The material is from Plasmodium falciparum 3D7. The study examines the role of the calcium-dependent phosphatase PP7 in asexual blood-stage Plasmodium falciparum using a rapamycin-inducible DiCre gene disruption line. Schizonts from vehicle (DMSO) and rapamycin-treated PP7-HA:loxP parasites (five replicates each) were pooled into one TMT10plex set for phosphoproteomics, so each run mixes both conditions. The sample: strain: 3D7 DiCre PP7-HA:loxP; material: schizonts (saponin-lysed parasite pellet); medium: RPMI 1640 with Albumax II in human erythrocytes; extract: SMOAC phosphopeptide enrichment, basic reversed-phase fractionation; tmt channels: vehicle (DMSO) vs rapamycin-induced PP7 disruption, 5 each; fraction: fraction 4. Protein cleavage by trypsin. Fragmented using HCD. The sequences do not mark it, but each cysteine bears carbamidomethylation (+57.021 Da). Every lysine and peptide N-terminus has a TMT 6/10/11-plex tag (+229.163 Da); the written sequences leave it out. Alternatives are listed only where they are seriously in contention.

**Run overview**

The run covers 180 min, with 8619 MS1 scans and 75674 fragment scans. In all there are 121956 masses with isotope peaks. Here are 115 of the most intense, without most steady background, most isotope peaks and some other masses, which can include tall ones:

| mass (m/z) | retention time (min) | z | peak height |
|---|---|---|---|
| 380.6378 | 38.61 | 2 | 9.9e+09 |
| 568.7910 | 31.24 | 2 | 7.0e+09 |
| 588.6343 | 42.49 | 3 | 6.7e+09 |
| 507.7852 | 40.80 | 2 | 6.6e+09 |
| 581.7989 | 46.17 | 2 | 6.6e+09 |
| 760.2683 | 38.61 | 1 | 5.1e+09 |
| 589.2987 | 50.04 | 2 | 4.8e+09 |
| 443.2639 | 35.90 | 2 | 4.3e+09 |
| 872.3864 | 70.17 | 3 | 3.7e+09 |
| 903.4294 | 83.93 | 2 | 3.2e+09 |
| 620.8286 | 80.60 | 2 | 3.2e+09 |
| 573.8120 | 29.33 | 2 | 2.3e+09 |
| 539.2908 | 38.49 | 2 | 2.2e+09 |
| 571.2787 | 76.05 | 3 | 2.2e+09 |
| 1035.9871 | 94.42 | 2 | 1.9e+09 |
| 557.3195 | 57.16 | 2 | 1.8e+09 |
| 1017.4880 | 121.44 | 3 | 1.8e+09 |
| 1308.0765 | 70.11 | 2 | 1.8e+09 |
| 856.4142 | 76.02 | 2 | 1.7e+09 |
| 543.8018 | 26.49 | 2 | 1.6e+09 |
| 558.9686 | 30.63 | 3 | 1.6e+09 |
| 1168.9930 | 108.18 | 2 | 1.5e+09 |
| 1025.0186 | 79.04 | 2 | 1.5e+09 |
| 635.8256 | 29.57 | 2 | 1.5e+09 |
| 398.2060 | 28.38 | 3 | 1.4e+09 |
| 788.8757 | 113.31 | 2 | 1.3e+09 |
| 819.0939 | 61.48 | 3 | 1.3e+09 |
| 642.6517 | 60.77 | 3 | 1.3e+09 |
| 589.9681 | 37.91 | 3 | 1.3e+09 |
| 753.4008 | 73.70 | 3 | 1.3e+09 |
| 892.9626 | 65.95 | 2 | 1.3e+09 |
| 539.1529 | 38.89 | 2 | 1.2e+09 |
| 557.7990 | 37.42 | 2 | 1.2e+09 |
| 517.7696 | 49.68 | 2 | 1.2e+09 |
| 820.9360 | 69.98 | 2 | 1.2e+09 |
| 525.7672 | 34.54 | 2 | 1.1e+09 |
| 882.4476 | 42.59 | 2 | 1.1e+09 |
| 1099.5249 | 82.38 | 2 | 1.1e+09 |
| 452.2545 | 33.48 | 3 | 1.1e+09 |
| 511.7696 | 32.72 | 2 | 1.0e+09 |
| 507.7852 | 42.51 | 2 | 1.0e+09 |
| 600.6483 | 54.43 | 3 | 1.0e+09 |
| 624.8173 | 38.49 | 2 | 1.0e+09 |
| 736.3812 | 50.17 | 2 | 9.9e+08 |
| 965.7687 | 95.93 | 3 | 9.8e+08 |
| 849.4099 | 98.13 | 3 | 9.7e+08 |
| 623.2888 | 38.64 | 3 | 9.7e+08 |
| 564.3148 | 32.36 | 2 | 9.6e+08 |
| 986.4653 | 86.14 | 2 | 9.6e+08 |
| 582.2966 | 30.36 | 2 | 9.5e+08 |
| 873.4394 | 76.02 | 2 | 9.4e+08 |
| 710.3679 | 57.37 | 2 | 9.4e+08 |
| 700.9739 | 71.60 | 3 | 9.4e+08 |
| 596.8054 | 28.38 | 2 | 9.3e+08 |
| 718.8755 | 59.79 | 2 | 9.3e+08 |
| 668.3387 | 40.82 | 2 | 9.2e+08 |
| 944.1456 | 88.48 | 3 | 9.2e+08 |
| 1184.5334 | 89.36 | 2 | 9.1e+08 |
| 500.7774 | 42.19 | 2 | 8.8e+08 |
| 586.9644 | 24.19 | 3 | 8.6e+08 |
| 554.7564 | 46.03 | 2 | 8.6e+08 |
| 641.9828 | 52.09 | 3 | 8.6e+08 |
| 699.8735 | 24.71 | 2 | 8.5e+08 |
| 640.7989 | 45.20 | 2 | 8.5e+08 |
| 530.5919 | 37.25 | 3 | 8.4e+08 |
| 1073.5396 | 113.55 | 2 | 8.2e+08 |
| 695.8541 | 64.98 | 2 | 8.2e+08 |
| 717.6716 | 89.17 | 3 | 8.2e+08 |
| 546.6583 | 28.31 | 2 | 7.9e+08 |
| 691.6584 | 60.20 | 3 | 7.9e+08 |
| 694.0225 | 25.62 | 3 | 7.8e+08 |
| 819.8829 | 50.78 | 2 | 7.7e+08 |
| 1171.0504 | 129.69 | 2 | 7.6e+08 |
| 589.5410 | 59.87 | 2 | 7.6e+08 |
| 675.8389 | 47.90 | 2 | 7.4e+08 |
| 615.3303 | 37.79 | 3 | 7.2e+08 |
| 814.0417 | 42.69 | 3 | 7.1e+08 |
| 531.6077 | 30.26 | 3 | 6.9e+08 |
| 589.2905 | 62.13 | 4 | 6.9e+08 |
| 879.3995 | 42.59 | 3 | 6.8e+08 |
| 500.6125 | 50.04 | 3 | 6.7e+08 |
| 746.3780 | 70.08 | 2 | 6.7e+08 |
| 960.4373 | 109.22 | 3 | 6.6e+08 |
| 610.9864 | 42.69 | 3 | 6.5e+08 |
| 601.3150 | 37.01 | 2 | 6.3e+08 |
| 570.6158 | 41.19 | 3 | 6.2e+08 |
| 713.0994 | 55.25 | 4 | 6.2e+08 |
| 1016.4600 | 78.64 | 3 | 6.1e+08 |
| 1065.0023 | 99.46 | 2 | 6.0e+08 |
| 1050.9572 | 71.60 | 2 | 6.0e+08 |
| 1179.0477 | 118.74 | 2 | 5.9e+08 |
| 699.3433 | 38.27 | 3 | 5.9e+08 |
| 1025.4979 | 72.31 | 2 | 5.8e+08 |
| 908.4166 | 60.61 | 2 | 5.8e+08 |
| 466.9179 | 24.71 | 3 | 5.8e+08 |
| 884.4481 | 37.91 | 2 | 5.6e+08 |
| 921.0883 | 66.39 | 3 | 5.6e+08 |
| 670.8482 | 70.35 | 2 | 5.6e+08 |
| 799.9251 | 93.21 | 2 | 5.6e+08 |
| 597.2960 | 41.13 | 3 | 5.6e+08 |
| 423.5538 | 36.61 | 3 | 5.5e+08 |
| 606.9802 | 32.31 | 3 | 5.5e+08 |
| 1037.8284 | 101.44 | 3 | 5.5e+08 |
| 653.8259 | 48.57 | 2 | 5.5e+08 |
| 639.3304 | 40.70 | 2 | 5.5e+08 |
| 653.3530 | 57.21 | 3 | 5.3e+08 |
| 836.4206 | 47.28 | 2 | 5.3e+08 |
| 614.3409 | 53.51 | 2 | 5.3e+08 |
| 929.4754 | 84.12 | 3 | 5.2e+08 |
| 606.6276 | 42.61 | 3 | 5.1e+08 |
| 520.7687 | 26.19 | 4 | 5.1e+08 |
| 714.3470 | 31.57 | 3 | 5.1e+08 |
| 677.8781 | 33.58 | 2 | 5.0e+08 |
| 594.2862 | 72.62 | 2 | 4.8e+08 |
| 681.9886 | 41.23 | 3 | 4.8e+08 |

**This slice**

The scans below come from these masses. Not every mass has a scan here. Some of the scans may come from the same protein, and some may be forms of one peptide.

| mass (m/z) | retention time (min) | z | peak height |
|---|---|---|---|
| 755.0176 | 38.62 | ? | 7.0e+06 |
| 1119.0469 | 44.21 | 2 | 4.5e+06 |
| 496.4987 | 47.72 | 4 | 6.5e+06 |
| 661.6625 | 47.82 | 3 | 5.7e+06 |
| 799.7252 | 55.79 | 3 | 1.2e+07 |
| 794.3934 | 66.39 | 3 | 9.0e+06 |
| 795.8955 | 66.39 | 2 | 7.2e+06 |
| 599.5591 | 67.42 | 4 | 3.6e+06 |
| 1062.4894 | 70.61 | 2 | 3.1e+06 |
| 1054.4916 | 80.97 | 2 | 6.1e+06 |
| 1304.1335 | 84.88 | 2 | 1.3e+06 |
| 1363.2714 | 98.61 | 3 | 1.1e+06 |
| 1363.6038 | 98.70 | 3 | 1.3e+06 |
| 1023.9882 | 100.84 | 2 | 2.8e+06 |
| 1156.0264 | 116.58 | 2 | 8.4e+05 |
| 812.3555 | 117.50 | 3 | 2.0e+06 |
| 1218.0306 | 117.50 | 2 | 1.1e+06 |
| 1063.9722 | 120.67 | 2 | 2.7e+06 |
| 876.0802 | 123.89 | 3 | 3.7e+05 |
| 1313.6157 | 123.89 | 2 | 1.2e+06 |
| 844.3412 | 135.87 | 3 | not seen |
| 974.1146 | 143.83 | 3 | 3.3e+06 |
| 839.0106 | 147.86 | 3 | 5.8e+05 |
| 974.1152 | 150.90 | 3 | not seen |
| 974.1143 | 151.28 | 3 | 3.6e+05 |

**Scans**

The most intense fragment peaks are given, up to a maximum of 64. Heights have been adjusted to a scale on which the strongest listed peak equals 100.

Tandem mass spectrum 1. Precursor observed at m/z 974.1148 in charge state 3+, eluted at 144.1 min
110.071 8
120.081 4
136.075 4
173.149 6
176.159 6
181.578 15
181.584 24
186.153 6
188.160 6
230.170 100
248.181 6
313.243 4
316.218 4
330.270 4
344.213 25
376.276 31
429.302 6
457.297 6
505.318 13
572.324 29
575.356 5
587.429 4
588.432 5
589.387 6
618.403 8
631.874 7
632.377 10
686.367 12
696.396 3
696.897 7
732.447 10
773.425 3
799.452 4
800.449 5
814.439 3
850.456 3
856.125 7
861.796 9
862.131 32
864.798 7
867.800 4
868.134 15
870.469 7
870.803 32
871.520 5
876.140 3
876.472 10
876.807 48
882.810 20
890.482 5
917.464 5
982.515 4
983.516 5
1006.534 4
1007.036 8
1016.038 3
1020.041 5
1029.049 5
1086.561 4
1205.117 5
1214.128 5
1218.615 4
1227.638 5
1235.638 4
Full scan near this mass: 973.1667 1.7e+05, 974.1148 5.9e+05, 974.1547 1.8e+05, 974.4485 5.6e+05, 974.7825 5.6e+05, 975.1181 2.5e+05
Ion assignments:
376.276: y1 +K
505.318: y2 +E
618.403: y3 +I
732.447: y4 +N
631.874: y8^2+
696.396: y9^2+ +E
344.213: b1 +N
457.297: b2 +L
572.324: b3 +D
686.367: b4 +N
799.452: b5 +I
871.520: y5-17
982.515: b7-98
316.218: a1
429.302: a2
120.081: imm. F
230.170: tag ion
632.377: y8^2+ isotope
Matches:
1. NLDNIS[Phospho]NT[Phospho]S[Phospho]TENFLRNIEK [doubtful]
2. NLDNIS[Phospho]NTS[Phospho]T[Phospho]ENFLRNIEK [doubtful]
3. NLDNIS[Phospho]NT[Phospho]ST[Phospho]ENFLRNIEK [doubtful]
4. NLDNISNT[Phospho]S[Phospho]T[Phospho]ENFLRNIEK [doubtful]

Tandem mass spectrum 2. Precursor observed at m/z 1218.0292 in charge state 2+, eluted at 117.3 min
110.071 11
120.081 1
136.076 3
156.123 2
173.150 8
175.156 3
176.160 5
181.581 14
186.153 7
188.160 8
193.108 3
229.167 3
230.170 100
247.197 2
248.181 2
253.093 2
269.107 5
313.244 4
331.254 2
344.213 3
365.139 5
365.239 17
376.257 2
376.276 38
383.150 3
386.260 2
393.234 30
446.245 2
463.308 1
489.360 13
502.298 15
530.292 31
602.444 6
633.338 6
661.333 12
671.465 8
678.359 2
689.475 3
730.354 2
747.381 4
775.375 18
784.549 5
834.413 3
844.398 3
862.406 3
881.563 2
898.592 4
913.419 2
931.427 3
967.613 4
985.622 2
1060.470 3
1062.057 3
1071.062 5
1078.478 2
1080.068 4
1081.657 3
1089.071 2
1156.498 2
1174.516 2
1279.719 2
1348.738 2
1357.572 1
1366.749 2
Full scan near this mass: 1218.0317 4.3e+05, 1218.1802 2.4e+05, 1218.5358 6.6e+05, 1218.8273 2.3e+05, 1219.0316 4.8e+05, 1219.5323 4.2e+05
Ion assignments:
376.276: y1 +K
489.360: y2 +L
602.444: y3 +L
393.234: b1 +Y
530.292: b2 +H
661.333: b3 +M
775.375: b4 +N
862.406: b5 +S
671.465: y4-98
784.549: y5-98
898.592: y6-98
844.398: b5-18
931.427: b6-98
1060.470: b7-98
1174.516: b8-98
365.239: a1
502.298: a2
633.338: a3
747.381: a4
834.413: a5
269.107: int. HM
383.150: int. HMN
110.071: imm. H
136.076: imm. Y
230.170: tag ion
Matches:
1. YHMNSS[Phospho]ENS[Phospho]NLS[Phospho]LLK [leaning]

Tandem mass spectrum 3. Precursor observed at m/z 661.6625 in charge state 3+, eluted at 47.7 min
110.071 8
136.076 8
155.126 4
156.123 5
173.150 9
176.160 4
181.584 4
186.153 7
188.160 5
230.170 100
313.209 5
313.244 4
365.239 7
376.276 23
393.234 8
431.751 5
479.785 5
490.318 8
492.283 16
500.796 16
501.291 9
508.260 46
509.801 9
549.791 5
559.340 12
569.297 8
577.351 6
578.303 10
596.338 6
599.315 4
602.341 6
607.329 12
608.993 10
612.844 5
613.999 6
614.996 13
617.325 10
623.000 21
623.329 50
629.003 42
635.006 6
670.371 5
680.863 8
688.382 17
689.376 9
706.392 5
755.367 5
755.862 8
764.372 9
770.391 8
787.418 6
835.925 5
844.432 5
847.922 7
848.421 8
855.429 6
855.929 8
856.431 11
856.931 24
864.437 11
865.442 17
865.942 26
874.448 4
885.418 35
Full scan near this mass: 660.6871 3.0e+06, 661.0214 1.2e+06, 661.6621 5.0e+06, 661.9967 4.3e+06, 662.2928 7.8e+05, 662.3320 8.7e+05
Ion assignments:
376.276: y1 +K
490.318: y2 +N
393.234: b1 +Y
508.260: b2 +D
607.329: b3 +V
770.391: b4 +Y
885.418: b5 +D
599.315: b7^2+ +RR
559.340: y3-98
688.382: y4-98
500.796: y6-98^2+
689.376: y9-98^2+
755.367: b10-98^2+
365.239: a1
629.003: precursor-98^3+
136.076: imm. Y
230.170: tag ion
755.862: b10-98^2+ isotope
Matches:
1. YDVYDRRES[Phospho]NK [confident]

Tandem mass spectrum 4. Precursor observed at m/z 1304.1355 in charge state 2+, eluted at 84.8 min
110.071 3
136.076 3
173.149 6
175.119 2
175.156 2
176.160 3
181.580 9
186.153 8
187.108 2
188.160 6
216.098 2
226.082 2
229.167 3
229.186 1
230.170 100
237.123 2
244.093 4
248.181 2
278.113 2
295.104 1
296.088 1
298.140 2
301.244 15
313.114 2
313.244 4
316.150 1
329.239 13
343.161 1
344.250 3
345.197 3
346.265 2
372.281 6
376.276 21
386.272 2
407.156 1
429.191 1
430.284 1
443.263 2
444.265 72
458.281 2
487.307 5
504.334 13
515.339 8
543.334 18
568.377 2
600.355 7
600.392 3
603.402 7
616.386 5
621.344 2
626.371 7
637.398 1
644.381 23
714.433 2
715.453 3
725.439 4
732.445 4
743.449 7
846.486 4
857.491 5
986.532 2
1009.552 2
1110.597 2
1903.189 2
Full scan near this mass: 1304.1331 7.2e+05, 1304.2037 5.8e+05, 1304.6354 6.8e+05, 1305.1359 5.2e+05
Ion assignments:
376.276: y1 +K
504.334: y2 +Q
603.402: y3 +V
732.445: y4 +E
846.486: y5 +N
1009.552: y6 +Y
1110.597: y7 +T
329.239: b1 +V
444.265: b2 +D
543.334: b3 +V
644.381: b4 +T
743.449: b5 +V
857.491: b6 +N
986.532: b7 +E
487.307: y2-17
714.433: y4-18
626.371: b4-18
725.439: b5-18
301.244: a1
515.339: a3
616.386: a4
715.453: a5
216.098: int. NT
226.082: int. NE-18
244.093: int. NE
278.113: int. YN
298.140: int. DVT-18
316.150: int. DVT
343.161: int. VNE
407.156: int. YNE
136.076: imm. Y
230.170: tag ion
Matches:
1. VDVTVNES[Phospho]NTETYNEVQK [leaning]
2. VDVTVNESNT[Phospho]ETYNEVQK [doubtful]

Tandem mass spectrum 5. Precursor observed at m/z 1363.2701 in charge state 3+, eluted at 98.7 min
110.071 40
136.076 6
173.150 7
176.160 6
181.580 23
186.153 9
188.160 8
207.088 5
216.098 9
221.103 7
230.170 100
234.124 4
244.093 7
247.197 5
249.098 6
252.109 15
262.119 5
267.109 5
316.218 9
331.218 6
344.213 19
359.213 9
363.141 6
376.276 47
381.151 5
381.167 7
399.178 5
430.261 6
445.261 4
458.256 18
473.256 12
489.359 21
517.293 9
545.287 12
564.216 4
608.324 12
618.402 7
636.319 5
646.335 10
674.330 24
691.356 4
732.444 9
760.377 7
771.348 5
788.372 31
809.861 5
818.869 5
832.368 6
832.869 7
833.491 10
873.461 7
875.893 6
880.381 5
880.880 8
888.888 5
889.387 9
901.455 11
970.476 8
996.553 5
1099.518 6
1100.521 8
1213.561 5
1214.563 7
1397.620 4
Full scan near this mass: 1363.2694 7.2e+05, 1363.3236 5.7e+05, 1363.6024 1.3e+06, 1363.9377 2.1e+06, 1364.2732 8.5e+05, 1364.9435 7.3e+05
Ion assignments:
376.276: y1 +K
489.359: y2 +L
618.402: y3 +E
732.444: y4 +N
833.491: y5 +T
996.553: y6 +Y
344.213: b1 +N
458.256: b2 +N
545.287: b3 +S
674.330: b4 +E
788.372: b5 +N
901.455: b6 +I
771.348: b5-17
970.476: b7-98
1099.518: b8-98
1213.561: b9-98
316.218: a1
430.261: a2
517.293: a3
646.335: a4
760.377: a5
873.461: a6
216.098: int. NT
234.124: int. NF-28
244.093: int. EN
249.098: int. EH-18
252.109: int. HN
262.119: int. NF
267.109: int. EH
363.141: int. NEH-18
381.151: int. NEH
399.178: int. HNF
110.071: imm. H
136.076: imm. Y
230.170: tag ion
1100.521: b8-98 isotope
1214.563: b9-98 isotope
Matches:
1. NNSENIS[Phospho]ENS[Phospho]NEHNFIVSNENTNTYTNELK [doubtful]
2. NNSENIS[Phospho]ENSNEHNFIVS[Phospho]NENTNTYTNELK [doubtful]
3. NNSENIS[Phospho]ENSNEHNFIVSNENT[Phospho]NTYTNELK [doubtful]
4. NNSENIS[Phospho]ENSNEHNFIVSNENTNT[Phospho]YTNELK [doubtful]

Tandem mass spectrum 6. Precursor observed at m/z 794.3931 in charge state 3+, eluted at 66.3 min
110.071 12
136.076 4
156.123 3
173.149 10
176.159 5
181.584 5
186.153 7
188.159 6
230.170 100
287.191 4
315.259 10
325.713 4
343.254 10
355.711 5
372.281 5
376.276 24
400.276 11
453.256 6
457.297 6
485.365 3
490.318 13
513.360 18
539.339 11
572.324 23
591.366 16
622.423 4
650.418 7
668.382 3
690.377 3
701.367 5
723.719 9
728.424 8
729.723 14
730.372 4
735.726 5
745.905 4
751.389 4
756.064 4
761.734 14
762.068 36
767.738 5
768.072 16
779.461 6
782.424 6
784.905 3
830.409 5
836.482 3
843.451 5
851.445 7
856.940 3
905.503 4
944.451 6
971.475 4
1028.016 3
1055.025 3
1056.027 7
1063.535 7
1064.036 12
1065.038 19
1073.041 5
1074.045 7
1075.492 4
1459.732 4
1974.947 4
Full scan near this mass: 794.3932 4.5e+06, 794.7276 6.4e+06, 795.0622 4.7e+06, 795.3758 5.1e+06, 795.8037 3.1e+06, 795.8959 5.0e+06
Ion assignments:
376.276: y1 +K
539.339: y2 +Y
668.382: y3 +E
782.424: y4 +N
343.254: b1 +L
457.297: b2 +N
572.324: b3 +D
701.367: b4 +E
830.409: b5 +E
944.451: b6 +N
1075.492: b7 +M
851.445: y5-98
751.389: b9-98^2+
315.259: a1
761.734: precursor-98^3+
136.076: imm. Y
230.170: tag ion
762.068: precursor-98^3+ isotope
Matches:
1. LNDEENMKS[Phospho]NEYK [confident]

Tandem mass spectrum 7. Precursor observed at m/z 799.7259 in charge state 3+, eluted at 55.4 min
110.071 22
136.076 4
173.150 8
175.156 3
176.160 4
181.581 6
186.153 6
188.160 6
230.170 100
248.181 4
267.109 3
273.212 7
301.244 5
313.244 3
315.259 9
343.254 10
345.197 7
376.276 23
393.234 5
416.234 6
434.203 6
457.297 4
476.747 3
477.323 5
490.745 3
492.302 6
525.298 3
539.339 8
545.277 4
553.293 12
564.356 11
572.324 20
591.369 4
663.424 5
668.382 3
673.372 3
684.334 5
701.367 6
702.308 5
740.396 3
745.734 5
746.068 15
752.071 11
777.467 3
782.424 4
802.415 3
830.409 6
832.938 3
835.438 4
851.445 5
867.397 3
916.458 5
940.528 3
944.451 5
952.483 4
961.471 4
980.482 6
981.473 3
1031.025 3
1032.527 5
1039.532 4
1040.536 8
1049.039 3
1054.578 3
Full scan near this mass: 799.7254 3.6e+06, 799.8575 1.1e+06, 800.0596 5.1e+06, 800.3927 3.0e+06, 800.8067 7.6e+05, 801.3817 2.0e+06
Compared with scan 6, the neutral mass is about 16.00 Da heavier. Shared peaks include scan 6's b3, b4, b5, b6, y1, y2, y3 and y4.
Ion assignments:
376.276: y1 +K
539.339: y2 +Y
668.382: y3 +E
782.424: y4 +N
343.254: b1 +L
457.297: b2 +N
572.324: b3 +D
701.367: b4 +E
830.409: b5 +E
944.451: b6 +N
851.445: y5-98
684.334: b4-17
315.259: a1
673.372: a4
802.415: a5
916.458: a6
136.076: imm. Y
230.170: tag ion
Matches:
1. LNDEENM[Oxidation]KS[Phospho]NEYK [confident]

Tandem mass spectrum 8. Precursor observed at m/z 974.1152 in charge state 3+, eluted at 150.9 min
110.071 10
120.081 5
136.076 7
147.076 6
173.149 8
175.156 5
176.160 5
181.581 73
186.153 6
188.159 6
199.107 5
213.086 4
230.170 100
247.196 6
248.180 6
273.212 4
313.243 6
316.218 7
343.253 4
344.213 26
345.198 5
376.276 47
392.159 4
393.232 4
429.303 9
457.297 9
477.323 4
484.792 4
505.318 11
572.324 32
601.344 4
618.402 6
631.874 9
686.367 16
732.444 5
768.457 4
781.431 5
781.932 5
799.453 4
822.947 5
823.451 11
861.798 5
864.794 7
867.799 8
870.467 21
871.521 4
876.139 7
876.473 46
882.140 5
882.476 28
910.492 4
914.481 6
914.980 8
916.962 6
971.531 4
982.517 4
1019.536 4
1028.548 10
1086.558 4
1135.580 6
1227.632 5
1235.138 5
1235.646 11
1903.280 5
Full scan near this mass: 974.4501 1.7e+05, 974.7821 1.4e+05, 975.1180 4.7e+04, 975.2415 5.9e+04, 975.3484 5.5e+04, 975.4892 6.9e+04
Ion assignments:
376.276: y1 +K
505.318: y2 +E
618.402: y3 +I
732.444: y4 +N
631.874: y8^2+
344.213: b1 +N
457.297: b2 +L
572.324: b3 +D
686.367: b4 +N
799.453: b5 +I
871.521: y5-17
982.517: b7-98
316.218: a1
429.303: a2
120.081: imm. F
230.170: tag ion
Matches:
1. NLDNIS[Phospho]NT[Phospho]S[Phospho]TENFLRNIEK [tentative]
2. NLDNIS[Phospho]NT[Phospho]ST[Phospho]ENFLRNIEK [tentative]
3. NLDNIS[Phospho]NTS[Phospho]T[Phospho]ENFLRNIEK [doubtful]

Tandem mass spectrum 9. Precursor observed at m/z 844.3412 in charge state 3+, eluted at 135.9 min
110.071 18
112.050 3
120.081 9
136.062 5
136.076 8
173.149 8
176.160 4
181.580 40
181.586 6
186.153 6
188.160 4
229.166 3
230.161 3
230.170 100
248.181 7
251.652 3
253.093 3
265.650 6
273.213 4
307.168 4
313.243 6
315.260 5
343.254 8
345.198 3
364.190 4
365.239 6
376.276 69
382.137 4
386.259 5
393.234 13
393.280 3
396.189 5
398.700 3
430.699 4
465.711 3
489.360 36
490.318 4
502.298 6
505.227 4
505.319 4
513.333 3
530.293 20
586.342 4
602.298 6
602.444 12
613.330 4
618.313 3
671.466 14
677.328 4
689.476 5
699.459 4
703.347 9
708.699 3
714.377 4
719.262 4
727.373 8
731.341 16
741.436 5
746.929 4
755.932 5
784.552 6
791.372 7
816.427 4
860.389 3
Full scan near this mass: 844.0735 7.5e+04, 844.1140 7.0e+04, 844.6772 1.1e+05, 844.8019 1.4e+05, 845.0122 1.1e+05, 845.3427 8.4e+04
Ion assignments:
376.276: y1 +K
489.360: y2 +L
602.444: y3 +L
393.234: b1 +Y
530.293: b2 +H
265.650: b2^2+
677.328: b3 +M[Oxidation]
791.372: b4 +N
396.189: b4^2+
671.466: y4-98
784.552: y5-98
613.330: b3-64
727.373: b4-64
860.389: b5-98
430.699: b5-98^2+
365.239: a1
502.298: a2
110.071: imm. H
136.076: imm. Y
230.170: tag ion
Matches:
1. YHM[Oxidation]NS[Phospho]S[Phospho]ENS[Phospho]NLS[Phospho]LLK [confident]

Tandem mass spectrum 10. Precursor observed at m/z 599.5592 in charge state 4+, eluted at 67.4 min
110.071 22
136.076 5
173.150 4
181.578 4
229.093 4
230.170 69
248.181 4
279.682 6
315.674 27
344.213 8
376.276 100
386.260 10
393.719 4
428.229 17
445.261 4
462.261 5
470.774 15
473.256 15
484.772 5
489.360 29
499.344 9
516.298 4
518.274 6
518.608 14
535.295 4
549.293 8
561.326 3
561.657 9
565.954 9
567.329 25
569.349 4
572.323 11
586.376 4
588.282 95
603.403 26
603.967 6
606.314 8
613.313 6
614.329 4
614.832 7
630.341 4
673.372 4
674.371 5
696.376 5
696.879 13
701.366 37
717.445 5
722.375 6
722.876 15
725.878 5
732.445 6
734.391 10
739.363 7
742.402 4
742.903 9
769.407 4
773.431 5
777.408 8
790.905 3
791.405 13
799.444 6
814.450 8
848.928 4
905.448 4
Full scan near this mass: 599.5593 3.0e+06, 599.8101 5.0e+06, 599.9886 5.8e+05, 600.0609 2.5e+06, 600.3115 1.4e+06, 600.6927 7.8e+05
Ion assignments:
376.276: y1 +K
489.360: y2 +I
603.403: y3 +N
717.445: y4 +N
344.213: b1 +N
473.256: b2 +E
588.282: b3 +D
701.366: b4 +I
814.450: b5 +I
614.329: b8^2+ +QER
586.376: y3-17
462.261: y6-98^2+
742.402: y10-98^2+
722.375: b10-98^2+
790.905: b11-98^2+
445.261: a2
673.372: a4
229.093: int. NN
110.071: imm. H
230.170: tag ion
Matches:
1. NEDIIQERFS[Phospho]HNNIK [confident]

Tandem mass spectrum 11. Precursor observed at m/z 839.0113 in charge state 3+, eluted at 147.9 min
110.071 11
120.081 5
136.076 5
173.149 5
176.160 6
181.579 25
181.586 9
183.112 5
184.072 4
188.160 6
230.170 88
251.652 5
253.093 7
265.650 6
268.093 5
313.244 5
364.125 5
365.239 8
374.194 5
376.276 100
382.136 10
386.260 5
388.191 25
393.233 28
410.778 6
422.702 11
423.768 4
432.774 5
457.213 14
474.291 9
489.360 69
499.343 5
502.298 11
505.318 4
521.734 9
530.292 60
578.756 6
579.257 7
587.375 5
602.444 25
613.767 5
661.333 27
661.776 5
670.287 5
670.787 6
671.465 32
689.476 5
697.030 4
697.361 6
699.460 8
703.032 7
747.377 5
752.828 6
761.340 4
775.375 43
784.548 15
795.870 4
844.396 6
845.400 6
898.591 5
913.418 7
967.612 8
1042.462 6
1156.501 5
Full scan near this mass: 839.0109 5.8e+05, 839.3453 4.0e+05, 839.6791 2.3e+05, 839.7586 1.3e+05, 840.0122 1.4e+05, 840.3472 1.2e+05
Against scan 9, the neutral mass is about 15.99 Da lighter. The peaks in common include scan 9's b1, b2, b2^2+, y1, y2 and y3. Shifted by that mass, divided by the ion's charge: that scan's b3 to 661.333, b4 to 775.375, b4^2+ to 388.191.
Ion assignments:
376.276: y1 +K
489.360: y2 +L
602.444: y3 +L
393.233: b1 +Y
530.292: b2 +H
265.650: b2^2+
661.333: b3 +M
775.375: b4 +N
388.191: b4^2+
671.465: y4-98
784.548: y5-98
898.591: y6-98
844.396: b5-98
422.702: b5-98^2+
365.239: a1
502.298: a2
747.377: a4
110.071: imm. H
136.076: imm. Y
230.170: tag ion
845.400: b5-98 isotope
Matches:
1. YHMNS[Phospho]S[Phospho]ENS[Phospho]NLS[Phospho]LLK [confident]

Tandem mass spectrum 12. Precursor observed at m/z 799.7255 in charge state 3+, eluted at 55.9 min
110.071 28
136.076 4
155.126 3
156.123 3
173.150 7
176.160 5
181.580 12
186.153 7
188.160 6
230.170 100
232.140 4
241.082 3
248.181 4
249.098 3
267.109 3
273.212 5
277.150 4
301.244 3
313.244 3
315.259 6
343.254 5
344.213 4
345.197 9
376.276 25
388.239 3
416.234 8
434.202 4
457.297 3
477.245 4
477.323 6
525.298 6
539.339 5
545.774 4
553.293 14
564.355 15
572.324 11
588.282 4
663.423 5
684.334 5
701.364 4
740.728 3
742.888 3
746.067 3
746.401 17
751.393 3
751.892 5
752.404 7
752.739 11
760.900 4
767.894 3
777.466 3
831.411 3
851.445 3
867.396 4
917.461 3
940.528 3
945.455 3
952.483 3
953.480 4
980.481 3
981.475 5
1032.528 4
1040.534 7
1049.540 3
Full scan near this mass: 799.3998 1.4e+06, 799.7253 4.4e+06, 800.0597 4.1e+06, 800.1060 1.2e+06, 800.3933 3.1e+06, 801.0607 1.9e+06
Same precursor as scan 7. The peaks in common include that scan's b1, b2, b3, b4, y1 and y2.
Ion assignments:
376.276: y1 +K
539.339: y2 +Y
343.254: b1 +L
457.297: b2 +N
572.324: b3 +D
701.364: b4 +E
851.445: y5-98
684.334: b4-17
315.259: a1
136.076: imm. Y
230.170: tag ion
Matches:
1. LNDEENM[Oxidation]KS[Phospho]NEYK [confident]

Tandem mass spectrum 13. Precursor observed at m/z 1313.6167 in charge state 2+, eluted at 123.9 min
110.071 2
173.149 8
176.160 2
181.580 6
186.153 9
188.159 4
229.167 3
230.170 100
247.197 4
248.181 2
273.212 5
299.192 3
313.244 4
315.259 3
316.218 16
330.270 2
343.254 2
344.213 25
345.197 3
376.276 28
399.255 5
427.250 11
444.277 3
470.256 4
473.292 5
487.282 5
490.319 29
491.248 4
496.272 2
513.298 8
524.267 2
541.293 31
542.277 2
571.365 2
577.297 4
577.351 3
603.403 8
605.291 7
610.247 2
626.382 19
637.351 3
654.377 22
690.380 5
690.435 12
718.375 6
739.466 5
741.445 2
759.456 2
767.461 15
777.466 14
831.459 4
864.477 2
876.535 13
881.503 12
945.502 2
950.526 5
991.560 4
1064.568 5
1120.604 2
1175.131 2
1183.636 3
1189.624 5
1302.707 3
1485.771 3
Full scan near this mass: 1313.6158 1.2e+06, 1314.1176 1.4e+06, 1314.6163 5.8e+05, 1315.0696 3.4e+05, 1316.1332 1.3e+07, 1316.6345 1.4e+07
Ion assignments:
376.276: y1 +K
490.319: y2 +N
603.403: y3 +I
690.435: y4 +S
777.466: y5 +S
876.535: y6 +V
991.560: y7 +D
1120.604: y8 +E
344.213: b1 +N
491.248: b2 +M[Oxidation]
605.291: b3 +N
718.375: b4 +L
831.459: b5 +L
945.502: b6 +N
473.292: y2-17
759.456: y5-18
1189.624: y9-98
1302.707: y10-98
427.250: b2-64
541.293: b3-64
654.377: b4-64
767.461: b5-64
881.503: b6-64
316.218: a1
577.297: a3
690.380: a4
230.170: tag ion
Matches:
1. NM[Oxidation]NLLNS[Phospho]NIS[Phospho]EDVSSINK [confident]

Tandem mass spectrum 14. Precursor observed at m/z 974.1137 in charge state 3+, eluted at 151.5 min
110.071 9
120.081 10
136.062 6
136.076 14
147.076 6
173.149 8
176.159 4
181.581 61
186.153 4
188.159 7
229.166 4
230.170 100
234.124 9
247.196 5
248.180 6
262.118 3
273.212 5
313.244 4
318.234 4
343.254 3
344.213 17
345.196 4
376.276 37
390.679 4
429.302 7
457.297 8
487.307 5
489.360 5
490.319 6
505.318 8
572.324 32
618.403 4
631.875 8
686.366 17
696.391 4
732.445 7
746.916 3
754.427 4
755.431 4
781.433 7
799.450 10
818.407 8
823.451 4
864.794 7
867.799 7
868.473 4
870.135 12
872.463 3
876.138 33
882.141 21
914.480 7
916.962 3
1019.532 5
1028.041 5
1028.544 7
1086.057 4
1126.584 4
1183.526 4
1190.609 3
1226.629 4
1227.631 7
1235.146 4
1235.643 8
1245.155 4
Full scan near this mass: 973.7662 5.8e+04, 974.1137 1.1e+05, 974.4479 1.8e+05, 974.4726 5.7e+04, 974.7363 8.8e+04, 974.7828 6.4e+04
Ion assignments:
376.276: y1 +K
505.318: y2 +E
618.403: y3 +I
732.445: y4 +N
631.875: y8^2+
696.391: y9^2+ +E
746.916: y10^2+ +T
344.213: b1 +N
457.297: b2 +L
572.324: b3 +D
686.366: b4 +N
799.450: b5 +I
487.307: y2-18
1183.526: y17-98^2+
781.433: b5-18
868.473: b6-98
429.302: a2
120.081: imm. F
230.170: tag ion
Matches:
1. NLDNIS[Phospho]NT[Phospho]S[Phospho]TENFLRNIEK [leaning]
2. NLDNIS[Phospho]NT[Phospho]ST[Phospho]ENFLRNIEK [doubtful]

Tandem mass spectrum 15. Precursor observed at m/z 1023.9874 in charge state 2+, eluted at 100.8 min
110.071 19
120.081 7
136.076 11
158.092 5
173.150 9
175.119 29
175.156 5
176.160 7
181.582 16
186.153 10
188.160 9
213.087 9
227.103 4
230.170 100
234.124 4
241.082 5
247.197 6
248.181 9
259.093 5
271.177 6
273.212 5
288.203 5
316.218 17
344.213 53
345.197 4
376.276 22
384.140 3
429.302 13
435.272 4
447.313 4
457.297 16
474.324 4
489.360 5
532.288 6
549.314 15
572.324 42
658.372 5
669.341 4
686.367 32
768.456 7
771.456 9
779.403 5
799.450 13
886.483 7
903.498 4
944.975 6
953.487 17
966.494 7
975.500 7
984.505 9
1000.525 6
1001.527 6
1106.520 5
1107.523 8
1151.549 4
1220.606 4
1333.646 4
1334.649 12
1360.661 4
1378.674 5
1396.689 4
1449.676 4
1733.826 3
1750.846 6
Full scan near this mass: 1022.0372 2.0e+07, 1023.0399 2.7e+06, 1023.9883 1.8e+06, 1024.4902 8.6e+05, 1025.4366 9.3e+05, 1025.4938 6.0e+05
Ion assignments:
175.119: y1 +R
288.203: y2 +L
435.272: y3 +F
549.314: y4 +N
779.403: y6 +TE
344.213: b1 +N
457.297: b2 +L
572.324: b3 +D
686.367: b4 +N
799.450: b5 +I
886.483: b6 +S
1000.525: b7 +N
158.092: y1-17
271.177: y2-17
532.288: y4-17
669.341: b4-17
316.218: a1
429.302: a2
658.372: a4
771.456: a5
120.081: imm. F
230.170: tag ion
1001.527: b7 isotope
Matches:
1. NLDNISNTS[Phospho]TENFLR [leaning]
2. NLDNISNT[Phospho]STENFLR [doubtful]

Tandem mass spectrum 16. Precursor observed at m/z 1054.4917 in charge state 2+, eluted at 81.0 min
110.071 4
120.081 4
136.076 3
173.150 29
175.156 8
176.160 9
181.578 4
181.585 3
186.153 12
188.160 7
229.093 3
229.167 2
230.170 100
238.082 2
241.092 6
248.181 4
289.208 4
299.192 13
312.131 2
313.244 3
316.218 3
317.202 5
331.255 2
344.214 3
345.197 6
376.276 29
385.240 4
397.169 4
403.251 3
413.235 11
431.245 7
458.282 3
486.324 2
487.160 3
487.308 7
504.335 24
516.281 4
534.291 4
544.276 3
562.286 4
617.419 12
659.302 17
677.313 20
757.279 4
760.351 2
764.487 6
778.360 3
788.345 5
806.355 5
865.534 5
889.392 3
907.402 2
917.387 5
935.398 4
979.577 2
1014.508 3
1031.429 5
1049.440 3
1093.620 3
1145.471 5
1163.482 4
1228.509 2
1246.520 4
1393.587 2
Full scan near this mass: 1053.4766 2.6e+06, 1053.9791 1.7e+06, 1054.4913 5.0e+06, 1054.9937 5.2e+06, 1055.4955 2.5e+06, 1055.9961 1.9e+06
Ion assignments:
376.276: y1 +K
504.335: y2 +Q
617.419: y3 +I
764.487: y4 +F
865.534: y5 +T
979.577: y6 +N
1093.620: y7 +N
397.169: b1 +S[Phospho]
757.279: b4 +NMD
486.324: y2-18
487.308: y2-17
413.235: b2-98
544.276: b3-98
659.302: b4-98
788.345: b5-98
917.387: b6-98
1031.429: b7-98
1145.471: b8-98
1246.520: b9-98
1393.587: b10-98
120.081: imm. F
230.170: tag ion
Matches:
1. S[Phospho]NMDEENNTFIQK [confident]

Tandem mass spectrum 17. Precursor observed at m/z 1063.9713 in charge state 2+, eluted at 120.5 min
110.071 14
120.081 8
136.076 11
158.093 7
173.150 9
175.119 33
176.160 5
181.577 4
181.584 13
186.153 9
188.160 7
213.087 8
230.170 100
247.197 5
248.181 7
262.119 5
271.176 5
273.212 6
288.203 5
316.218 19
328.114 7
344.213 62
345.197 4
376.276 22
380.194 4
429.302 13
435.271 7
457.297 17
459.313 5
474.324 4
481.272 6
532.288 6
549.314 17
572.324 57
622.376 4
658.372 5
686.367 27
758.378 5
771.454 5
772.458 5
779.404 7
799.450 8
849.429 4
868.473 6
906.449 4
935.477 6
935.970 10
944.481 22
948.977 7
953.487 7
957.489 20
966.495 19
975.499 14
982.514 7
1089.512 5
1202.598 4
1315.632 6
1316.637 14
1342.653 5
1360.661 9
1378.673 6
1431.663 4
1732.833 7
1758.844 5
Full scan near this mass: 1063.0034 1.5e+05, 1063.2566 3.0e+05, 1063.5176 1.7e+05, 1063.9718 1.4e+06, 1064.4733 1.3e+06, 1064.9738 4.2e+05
Ion assignments:
175.119: y1 +R
288.203: y2 +L
435.271: y3 +F
549.314: y4 +N
779.404: y6 +TE
344.213: b1 +N
457.297: b2 +L
572.324: b3 +D
686.367: b4 +N
799.450: b5 +I
158.093: y1-17
271.176: y2-17
532.288: y4-17
868.473: b6-98
982.514: b7-98
316.218: a1
429.302: a2
658.372: a4
771.454: a5
262.119: int. NF
120.081: imm. F
230.170: tag ion
Matches:
1. NLDNIS[Phospho]NTS[Phospho]TENFLR [leaning]
2. NLDNIS[Phospho]NT[Phospho]STENFLR [doubtful]
3. NLDNISNT[Phospho]S[Phospho]TENFLR [doubtful]

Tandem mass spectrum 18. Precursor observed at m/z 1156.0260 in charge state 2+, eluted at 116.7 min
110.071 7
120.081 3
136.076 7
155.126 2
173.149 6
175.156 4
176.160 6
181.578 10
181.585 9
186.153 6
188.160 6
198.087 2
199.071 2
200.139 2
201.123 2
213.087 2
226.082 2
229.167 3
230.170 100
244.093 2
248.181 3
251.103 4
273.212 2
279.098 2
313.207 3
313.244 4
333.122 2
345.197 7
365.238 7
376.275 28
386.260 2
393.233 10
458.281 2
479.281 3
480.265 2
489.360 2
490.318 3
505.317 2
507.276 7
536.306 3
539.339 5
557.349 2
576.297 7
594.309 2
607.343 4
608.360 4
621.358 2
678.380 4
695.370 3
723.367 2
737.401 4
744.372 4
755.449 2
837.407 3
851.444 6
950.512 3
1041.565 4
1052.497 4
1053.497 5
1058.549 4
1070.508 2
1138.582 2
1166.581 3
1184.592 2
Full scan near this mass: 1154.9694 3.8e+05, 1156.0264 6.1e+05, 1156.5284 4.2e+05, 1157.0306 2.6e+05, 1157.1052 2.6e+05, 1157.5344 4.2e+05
Ion assignments:
376.275: y1 +K
539.339: y2 +Y
393.233: b1 +Y
507.276: b2 +N
608.360: y3-98
737.401: y4-98
851.444: y5-98
950.512: y6-98
576.297: b3-98
723.367: b4-98
837.407: b5-98
1052.497: b7-98
365.238: a1
479.281: a2
120.081: imm. F
136.076: imm. Y
230.170: tag ion
1053.497: b7-98 isotope
Matches:
1. YNS[Phospho]FNTNLVNES[Phospho]YK [tentative]
2. YNSFNT[Phospho]NLVNES[Phospho]YK [doubtful]

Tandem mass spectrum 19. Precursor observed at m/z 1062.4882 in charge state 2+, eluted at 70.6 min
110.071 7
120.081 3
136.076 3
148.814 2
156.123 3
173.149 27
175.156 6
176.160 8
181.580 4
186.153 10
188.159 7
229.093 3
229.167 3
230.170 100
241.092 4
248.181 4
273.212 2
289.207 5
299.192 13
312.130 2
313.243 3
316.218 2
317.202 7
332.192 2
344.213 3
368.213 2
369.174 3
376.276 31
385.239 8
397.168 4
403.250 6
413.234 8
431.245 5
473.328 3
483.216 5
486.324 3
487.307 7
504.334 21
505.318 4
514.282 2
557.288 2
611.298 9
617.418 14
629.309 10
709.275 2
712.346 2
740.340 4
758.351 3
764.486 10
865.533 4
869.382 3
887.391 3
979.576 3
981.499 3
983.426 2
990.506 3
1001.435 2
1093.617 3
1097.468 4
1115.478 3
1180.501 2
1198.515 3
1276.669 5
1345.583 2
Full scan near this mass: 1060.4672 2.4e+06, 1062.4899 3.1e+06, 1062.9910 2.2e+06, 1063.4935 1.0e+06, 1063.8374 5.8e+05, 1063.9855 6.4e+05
Against scan 16, the neutral mass is about 15.99 Da heavier. The peaks in common include scan 16's b1, y1, y2, y3, y4, y5, y6 and y7.
Ion assignments:
376.276: y1 +K
504.334: y2 +Q
617.418: y3 +I
764.486: y4 +F
865.533: y5 +T
979.576: y6 +N
1093.617: y7 +N
397.168: b1 +S[Phospho]
486.324: y2-18
487.307: y2-17
413.234: b2-98
709.275: b4-64
369.174: a1
483.216: a2
120.081: imm. F
230.170: tag ion
Matches:
1. S[Phospho]NM[Oxidation]DEENNTFIQK [confident]

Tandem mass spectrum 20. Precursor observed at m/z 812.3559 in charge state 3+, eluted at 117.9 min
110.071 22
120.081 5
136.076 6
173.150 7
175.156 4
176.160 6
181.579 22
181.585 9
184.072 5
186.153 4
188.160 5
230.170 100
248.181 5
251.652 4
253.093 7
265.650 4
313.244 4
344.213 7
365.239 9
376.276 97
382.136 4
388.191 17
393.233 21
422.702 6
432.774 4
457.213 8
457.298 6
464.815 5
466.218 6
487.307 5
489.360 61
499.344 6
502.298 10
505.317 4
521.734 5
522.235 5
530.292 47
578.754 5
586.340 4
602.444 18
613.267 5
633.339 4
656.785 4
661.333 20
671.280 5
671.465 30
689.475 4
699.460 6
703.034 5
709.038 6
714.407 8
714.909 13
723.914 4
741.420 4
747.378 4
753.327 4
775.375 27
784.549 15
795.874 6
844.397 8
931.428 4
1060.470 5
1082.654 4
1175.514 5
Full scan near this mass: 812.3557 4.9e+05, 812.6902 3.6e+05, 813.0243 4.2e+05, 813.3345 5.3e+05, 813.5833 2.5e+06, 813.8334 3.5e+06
Compared with scan 11, the neutral mass is about 79.97 Da lighter. Shared peaks include that scan's b2, b2^2+, b3, b4, b4^2+, y1, y2 and y3.
Ion assignments:
376.276: y1 +K
489.360: y2 +L
602.444: y3 +L
393.233: b1 +Y
530.292: b2 +H
265.650: b2^2+
661.333: b3 +M
775.375: b4 +N
388.191: b4^2+
671.465: y4-98
784.549: y5-98
844.397: b5-98
422.702: b5-98^2+
931.428: b6-98
466.218: b6-98^2+
1060.470: b7-98
365.239: a1
502.298: a2
633.339: a3
747.378: a4
110.071: imm. H
136.076: imm. Y
230.170: tag ion
Matches:
1. YHMNS[Phospho]SENS[Phospho]NLS[Phospho]LLK [fairly confident]
2. YHMNSS[Phospho]ENS[Phospho]NLS[Phospho]LLK [doubtful]

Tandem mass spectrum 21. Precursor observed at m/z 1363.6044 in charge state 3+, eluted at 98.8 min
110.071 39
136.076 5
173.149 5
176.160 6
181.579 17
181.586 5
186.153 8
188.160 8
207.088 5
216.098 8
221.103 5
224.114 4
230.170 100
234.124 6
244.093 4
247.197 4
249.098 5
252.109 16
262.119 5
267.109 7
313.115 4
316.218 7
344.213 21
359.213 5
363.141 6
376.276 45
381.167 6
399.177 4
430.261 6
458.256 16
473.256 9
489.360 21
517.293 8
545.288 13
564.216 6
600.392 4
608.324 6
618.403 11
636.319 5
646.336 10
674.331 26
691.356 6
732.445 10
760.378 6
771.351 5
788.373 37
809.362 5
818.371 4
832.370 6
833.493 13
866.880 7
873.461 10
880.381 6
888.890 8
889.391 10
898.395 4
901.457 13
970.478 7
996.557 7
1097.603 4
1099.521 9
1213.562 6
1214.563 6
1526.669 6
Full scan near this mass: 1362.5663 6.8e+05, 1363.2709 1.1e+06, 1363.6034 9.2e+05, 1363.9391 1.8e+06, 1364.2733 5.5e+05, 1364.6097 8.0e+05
Ion assignments:
376.276: y1 +K
489.360: y2 +L
618.403: y3 +E
732.445: y4 +N
833.493: y5 +T
996.557: y6 +Y
1097.603: y7 +T
344.213: b1 +N
458.256: b2 +N
545.288: b3 +S
674.331: b4 +E
788.373: b5 +N
901.457: b6 +I
600.392: y3-18
771.351: b5-17
970.478: b7-98
1099.521: b8-98
1213.562: b9-98
316.218: a1
430.261: a2
517.293: a3
646.336: a4
760.378: a5
873.461: a6
216.098: int. NT
224.114: int. HN-28
234.124: int. NF-28
244.093: int. EN
249.098: int. EH-18
252.109: int. HN
262.119: int. NF
267.109: int. EH
399.177: int. HNF
110.071: imm. H
136.076: imm. Y
230.170: tag ion
1214.563: b9-98 isotope
Matches:
1. NNSENIS[Phospho]ENS[Phospho]NEHNFIVSNENTNTYTNELK via the M+1 peak [tentative]
2. NNSENIS[Phospho]ENSNEHNFIVS[Phospho]NENTNTYTNELK via the M+1 peak [doubtful]
3. NNSENIS[Phospho]ENSNEHNFIVSNENT[Phospho]NTYTNELK via the M+1 peak [doubtful]

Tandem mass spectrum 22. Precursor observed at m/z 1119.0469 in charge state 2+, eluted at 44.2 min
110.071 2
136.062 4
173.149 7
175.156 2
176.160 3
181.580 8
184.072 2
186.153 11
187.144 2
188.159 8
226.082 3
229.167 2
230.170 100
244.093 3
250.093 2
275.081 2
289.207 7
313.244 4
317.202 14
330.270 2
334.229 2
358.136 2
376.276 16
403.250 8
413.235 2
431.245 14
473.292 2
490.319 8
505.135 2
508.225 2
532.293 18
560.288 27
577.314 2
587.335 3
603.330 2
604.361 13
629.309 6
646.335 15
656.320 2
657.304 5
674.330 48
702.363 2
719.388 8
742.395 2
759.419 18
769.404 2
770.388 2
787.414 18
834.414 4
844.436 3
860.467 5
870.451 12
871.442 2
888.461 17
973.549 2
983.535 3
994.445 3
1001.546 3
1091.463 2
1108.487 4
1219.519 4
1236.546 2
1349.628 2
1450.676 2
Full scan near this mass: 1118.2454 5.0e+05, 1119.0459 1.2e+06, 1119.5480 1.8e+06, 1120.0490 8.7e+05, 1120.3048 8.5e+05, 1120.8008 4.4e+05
Ion assignments:
376.276: y1 +K
490.319: y2 +N
604.361: y3 +N
719.388: y4 +D
834.414: y5 +D
994.445: y6 +C
1108.487: y7 +N
1236.546: y8 +Q
1349.628: y9 +I
1450.676: y10 +T
317.202: b1 +S
431.245: b2 +N
560.288: b3 +E
674.330: b4 +N
787.414: b5 +I
888.461: b6 +T
1001.546: b7 +I
473.292: y2-17
587.335: y3-17
702.363: y4-17
1091.463: y7-17
1219.519: y8-17
413.235: b2-18
656.320: b4-18
657.304: b4-17
769.404: b5-18
770.388: b5-17
870.451: b6-18
871.442: b6-17
983.535: b7-18
289.207: a1
403.250: a2
532.293: a3
646.335: a4
759.419: a5
860.467: a6
973.549: a7
226.082: int. NE-18
244.093: int. NE
275.081: int. NC
358.136: int. NEN
505.135: int. NCDD
230.170: tag ion
Matches:
1. SNENITIQNCDDNNK [confident]

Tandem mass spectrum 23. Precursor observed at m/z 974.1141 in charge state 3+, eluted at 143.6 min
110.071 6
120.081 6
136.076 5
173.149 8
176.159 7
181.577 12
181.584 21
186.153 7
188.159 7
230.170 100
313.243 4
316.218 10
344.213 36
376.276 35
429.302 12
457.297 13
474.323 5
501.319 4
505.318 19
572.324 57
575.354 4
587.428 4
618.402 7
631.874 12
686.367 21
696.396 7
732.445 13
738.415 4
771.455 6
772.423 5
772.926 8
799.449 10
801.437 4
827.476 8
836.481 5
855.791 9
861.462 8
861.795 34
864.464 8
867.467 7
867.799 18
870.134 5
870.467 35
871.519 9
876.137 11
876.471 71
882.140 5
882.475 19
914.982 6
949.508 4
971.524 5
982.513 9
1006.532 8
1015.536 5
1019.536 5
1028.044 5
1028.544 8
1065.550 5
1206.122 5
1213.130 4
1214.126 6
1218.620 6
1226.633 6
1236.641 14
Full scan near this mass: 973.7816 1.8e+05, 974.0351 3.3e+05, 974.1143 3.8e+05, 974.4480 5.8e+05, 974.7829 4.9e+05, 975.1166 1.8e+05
Ion assignments:
376.276: y1 +K
505.318: y2 +E
618.402: y3 +I
732.445: y4 +N
501.319: y6^2+ +LR
631.874: y8^2+ +NF
696.396: y9^2+ +E
344.213: b1 +N
457.297: b2 +L
572.324: b3 +D
686.367: b4 +N
799.449: b5 +I
871.519: y5-17
982.513: b7-98
316.218: a1
429.302: a2
771.455: a5
120.081: imm. F
230.170: tag ion
Matches:
1. NLDNIS[Phospho]NT[Phospho]S[Phospho]TENFLRNIEK [tentative]
2. NLDNIS[Phospho]NTS[Phospho]T[Phospho]ENFLRNIEK [doubtful]
3. NLDNIS[Phospho]NT[Phospho]ST[Phospho]ENFLRNIEK [doubtful]
4. NLDNISNT[Phospho]S[Phospho]T[Phospho]ENFLRNIEK [doubtful]

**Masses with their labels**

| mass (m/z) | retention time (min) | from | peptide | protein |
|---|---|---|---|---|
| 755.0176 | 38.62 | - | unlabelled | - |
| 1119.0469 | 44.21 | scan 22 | SNENITIQNCDDNNK | Sox C-terminal domain-containing protein (Q8IHY4) |
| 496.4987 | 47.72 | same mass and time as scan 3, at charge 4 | YDVYDRRES[Phospho]NK | Sox C-terminal domain-containing protein (Q8IHY4) |
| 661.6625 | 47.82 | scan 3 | YDVYDRRES[Phospho]NK | Sox C-terminal domain-containing protein (Q8IHY4) |
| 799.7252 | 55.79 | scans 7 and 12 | LNDEENM[Oxidation]KS[Phospho]NEYK | Sox C-terminal domain-containing protein (Q8IHY4) |
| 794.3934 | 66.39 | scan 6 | LNDEENMKS[Phospho]NEYK | Sox C-terminal domain-containing protein (Q8IHY4) |
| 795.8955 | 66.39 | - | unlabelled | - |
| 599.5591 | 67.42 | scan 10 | NEDIIQERFS[Phospho]HNNIK | Sox C-terminal domain-containing protein (Q8IHY4) |
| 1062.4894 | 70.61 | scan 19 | S[Phospho]NM[Oxidation]DEENNTFIQK | Sox C-terminal domain-containing protein (Q8IHY4) |
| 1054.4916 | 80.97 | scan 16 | S[Phospho]NMDEENNTFIQK | Sox C-terminal domain-containing protein (Q8IHY4) |
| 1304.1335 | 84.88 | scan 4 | VDVTVNES[Phospho]NTETYNEVQK (site uncertain) | Sox C-terminal domain-containing protein (Q8IHY4) |
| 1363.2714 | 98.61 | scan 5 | NNSENIS[Phospho]ENS[Phospho]NEHNFIVSNENTNTYTNELK (site uncertain) | Sox C-terminal domain-containing protein (Q8IHY4) |
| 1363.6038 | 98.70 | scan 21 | NNSENIS[Phospho]ENS[Phospho]NEHNFIVSNENTNTYTNELK via the M+1 peak (site uncertain) | Sox C-terminal domain-containing protein (Q8IHY4) |
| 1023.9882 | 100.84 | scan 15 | NLDNISNTS[Phospho]TENFLR (site uncertain) | Sox C-terminal domain-containing protein (Q8IHY4) |
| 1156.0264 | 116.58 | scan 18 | YNS[Phospho]FNTNLVNES[Phospho]YK (uncertain) | Sox C-terminal domain-containing protein (Q8IHY4), if the peptide is right |
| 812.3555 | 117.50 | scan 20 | YHMNS[Phospho]SENS[Phospho]NLS[Phospho]LLK (site uncertain) | Sox C-terminal domain-containing protein (Q8IHY4) |
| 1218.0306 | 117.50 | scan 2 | YHMNSS[Phospho]ENS[Phospho]NLS[Phospho]LLK (uncertain) | Sox C-terminal domain-containing protein (Q8IHY4), if the peptide is right |
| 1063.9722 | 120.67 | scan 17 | NLDNIS[Phospho]NTS[Phospho]TENFLR (site uncertain) | Sox C-terminal domain-containing protein (Q8IHY4) |
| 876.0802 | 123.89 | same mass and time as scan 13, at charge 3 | NM[Oxidation]NLLNS[Phospho]NIS[Phospho]EDVSSINK | Sox C-terminal domain-containing protein (Q8IHY4) |
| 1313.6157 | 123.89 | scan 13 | NM[Oxidation]NLLNS[Phospho]NIS[Phospho]EDVSSINK | Sox C-terminal domain-containing protein (Q8IHY4) |
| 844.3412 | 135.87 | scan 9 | YHM[Oxidation]NS[Phospho]S[Phospho]ENS[Phospho]NLS[Phospho]LLK | Sox C-terminal domain-containing protein (Q8IHY4) |
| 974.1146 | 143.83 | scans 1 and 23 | NLDNIS[Phospho]NT[Phospho]S[Phospho]TENFLRNIEK (site uncertain) | Sox C-terminal domain-containing protein (Q8IHY4) |
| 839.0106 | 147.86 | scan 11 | YHMNS[Phospho]S[Phospho]ENS[Phospho]NLS[Phospho]LLK | Sox C-terminal domain-containing protein (Q8IHY4) |
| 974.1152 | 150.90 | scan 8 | NLDNIS[Phospho]NT[Phospho]S[Phospho]TENFLRNIEK (site uncertain) | Sox C-terminal domain-containing protein (Q8IHY4) |
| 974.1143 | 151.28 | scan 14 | NLDNIS[Phospho]NT[Phospho]S[Phospho]TENFLRNIEK (site uncertain) | Sox C-terminal domain-containing protein (Q8IHY4) |

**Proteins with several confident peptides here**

- Scans 1, 3, 4, 5, 6, 7, 8, 9, 10, 11, 12, 13, 14, 15, 16, 17, 19, 20, 21, 22 and 23: 11 peptides of Sox C-terminal domain-containing protein (PF3D7_1138000, Q8IHY4). These scans cover residues 545-562, 574-588, 936-953, 1017-1029, 1272-1301, 1344-1358, 1612-1622, 1732-1744, 1779-1797 and 1921-1935 of its 2849 residues. Scans 2 and 18 may belong here too.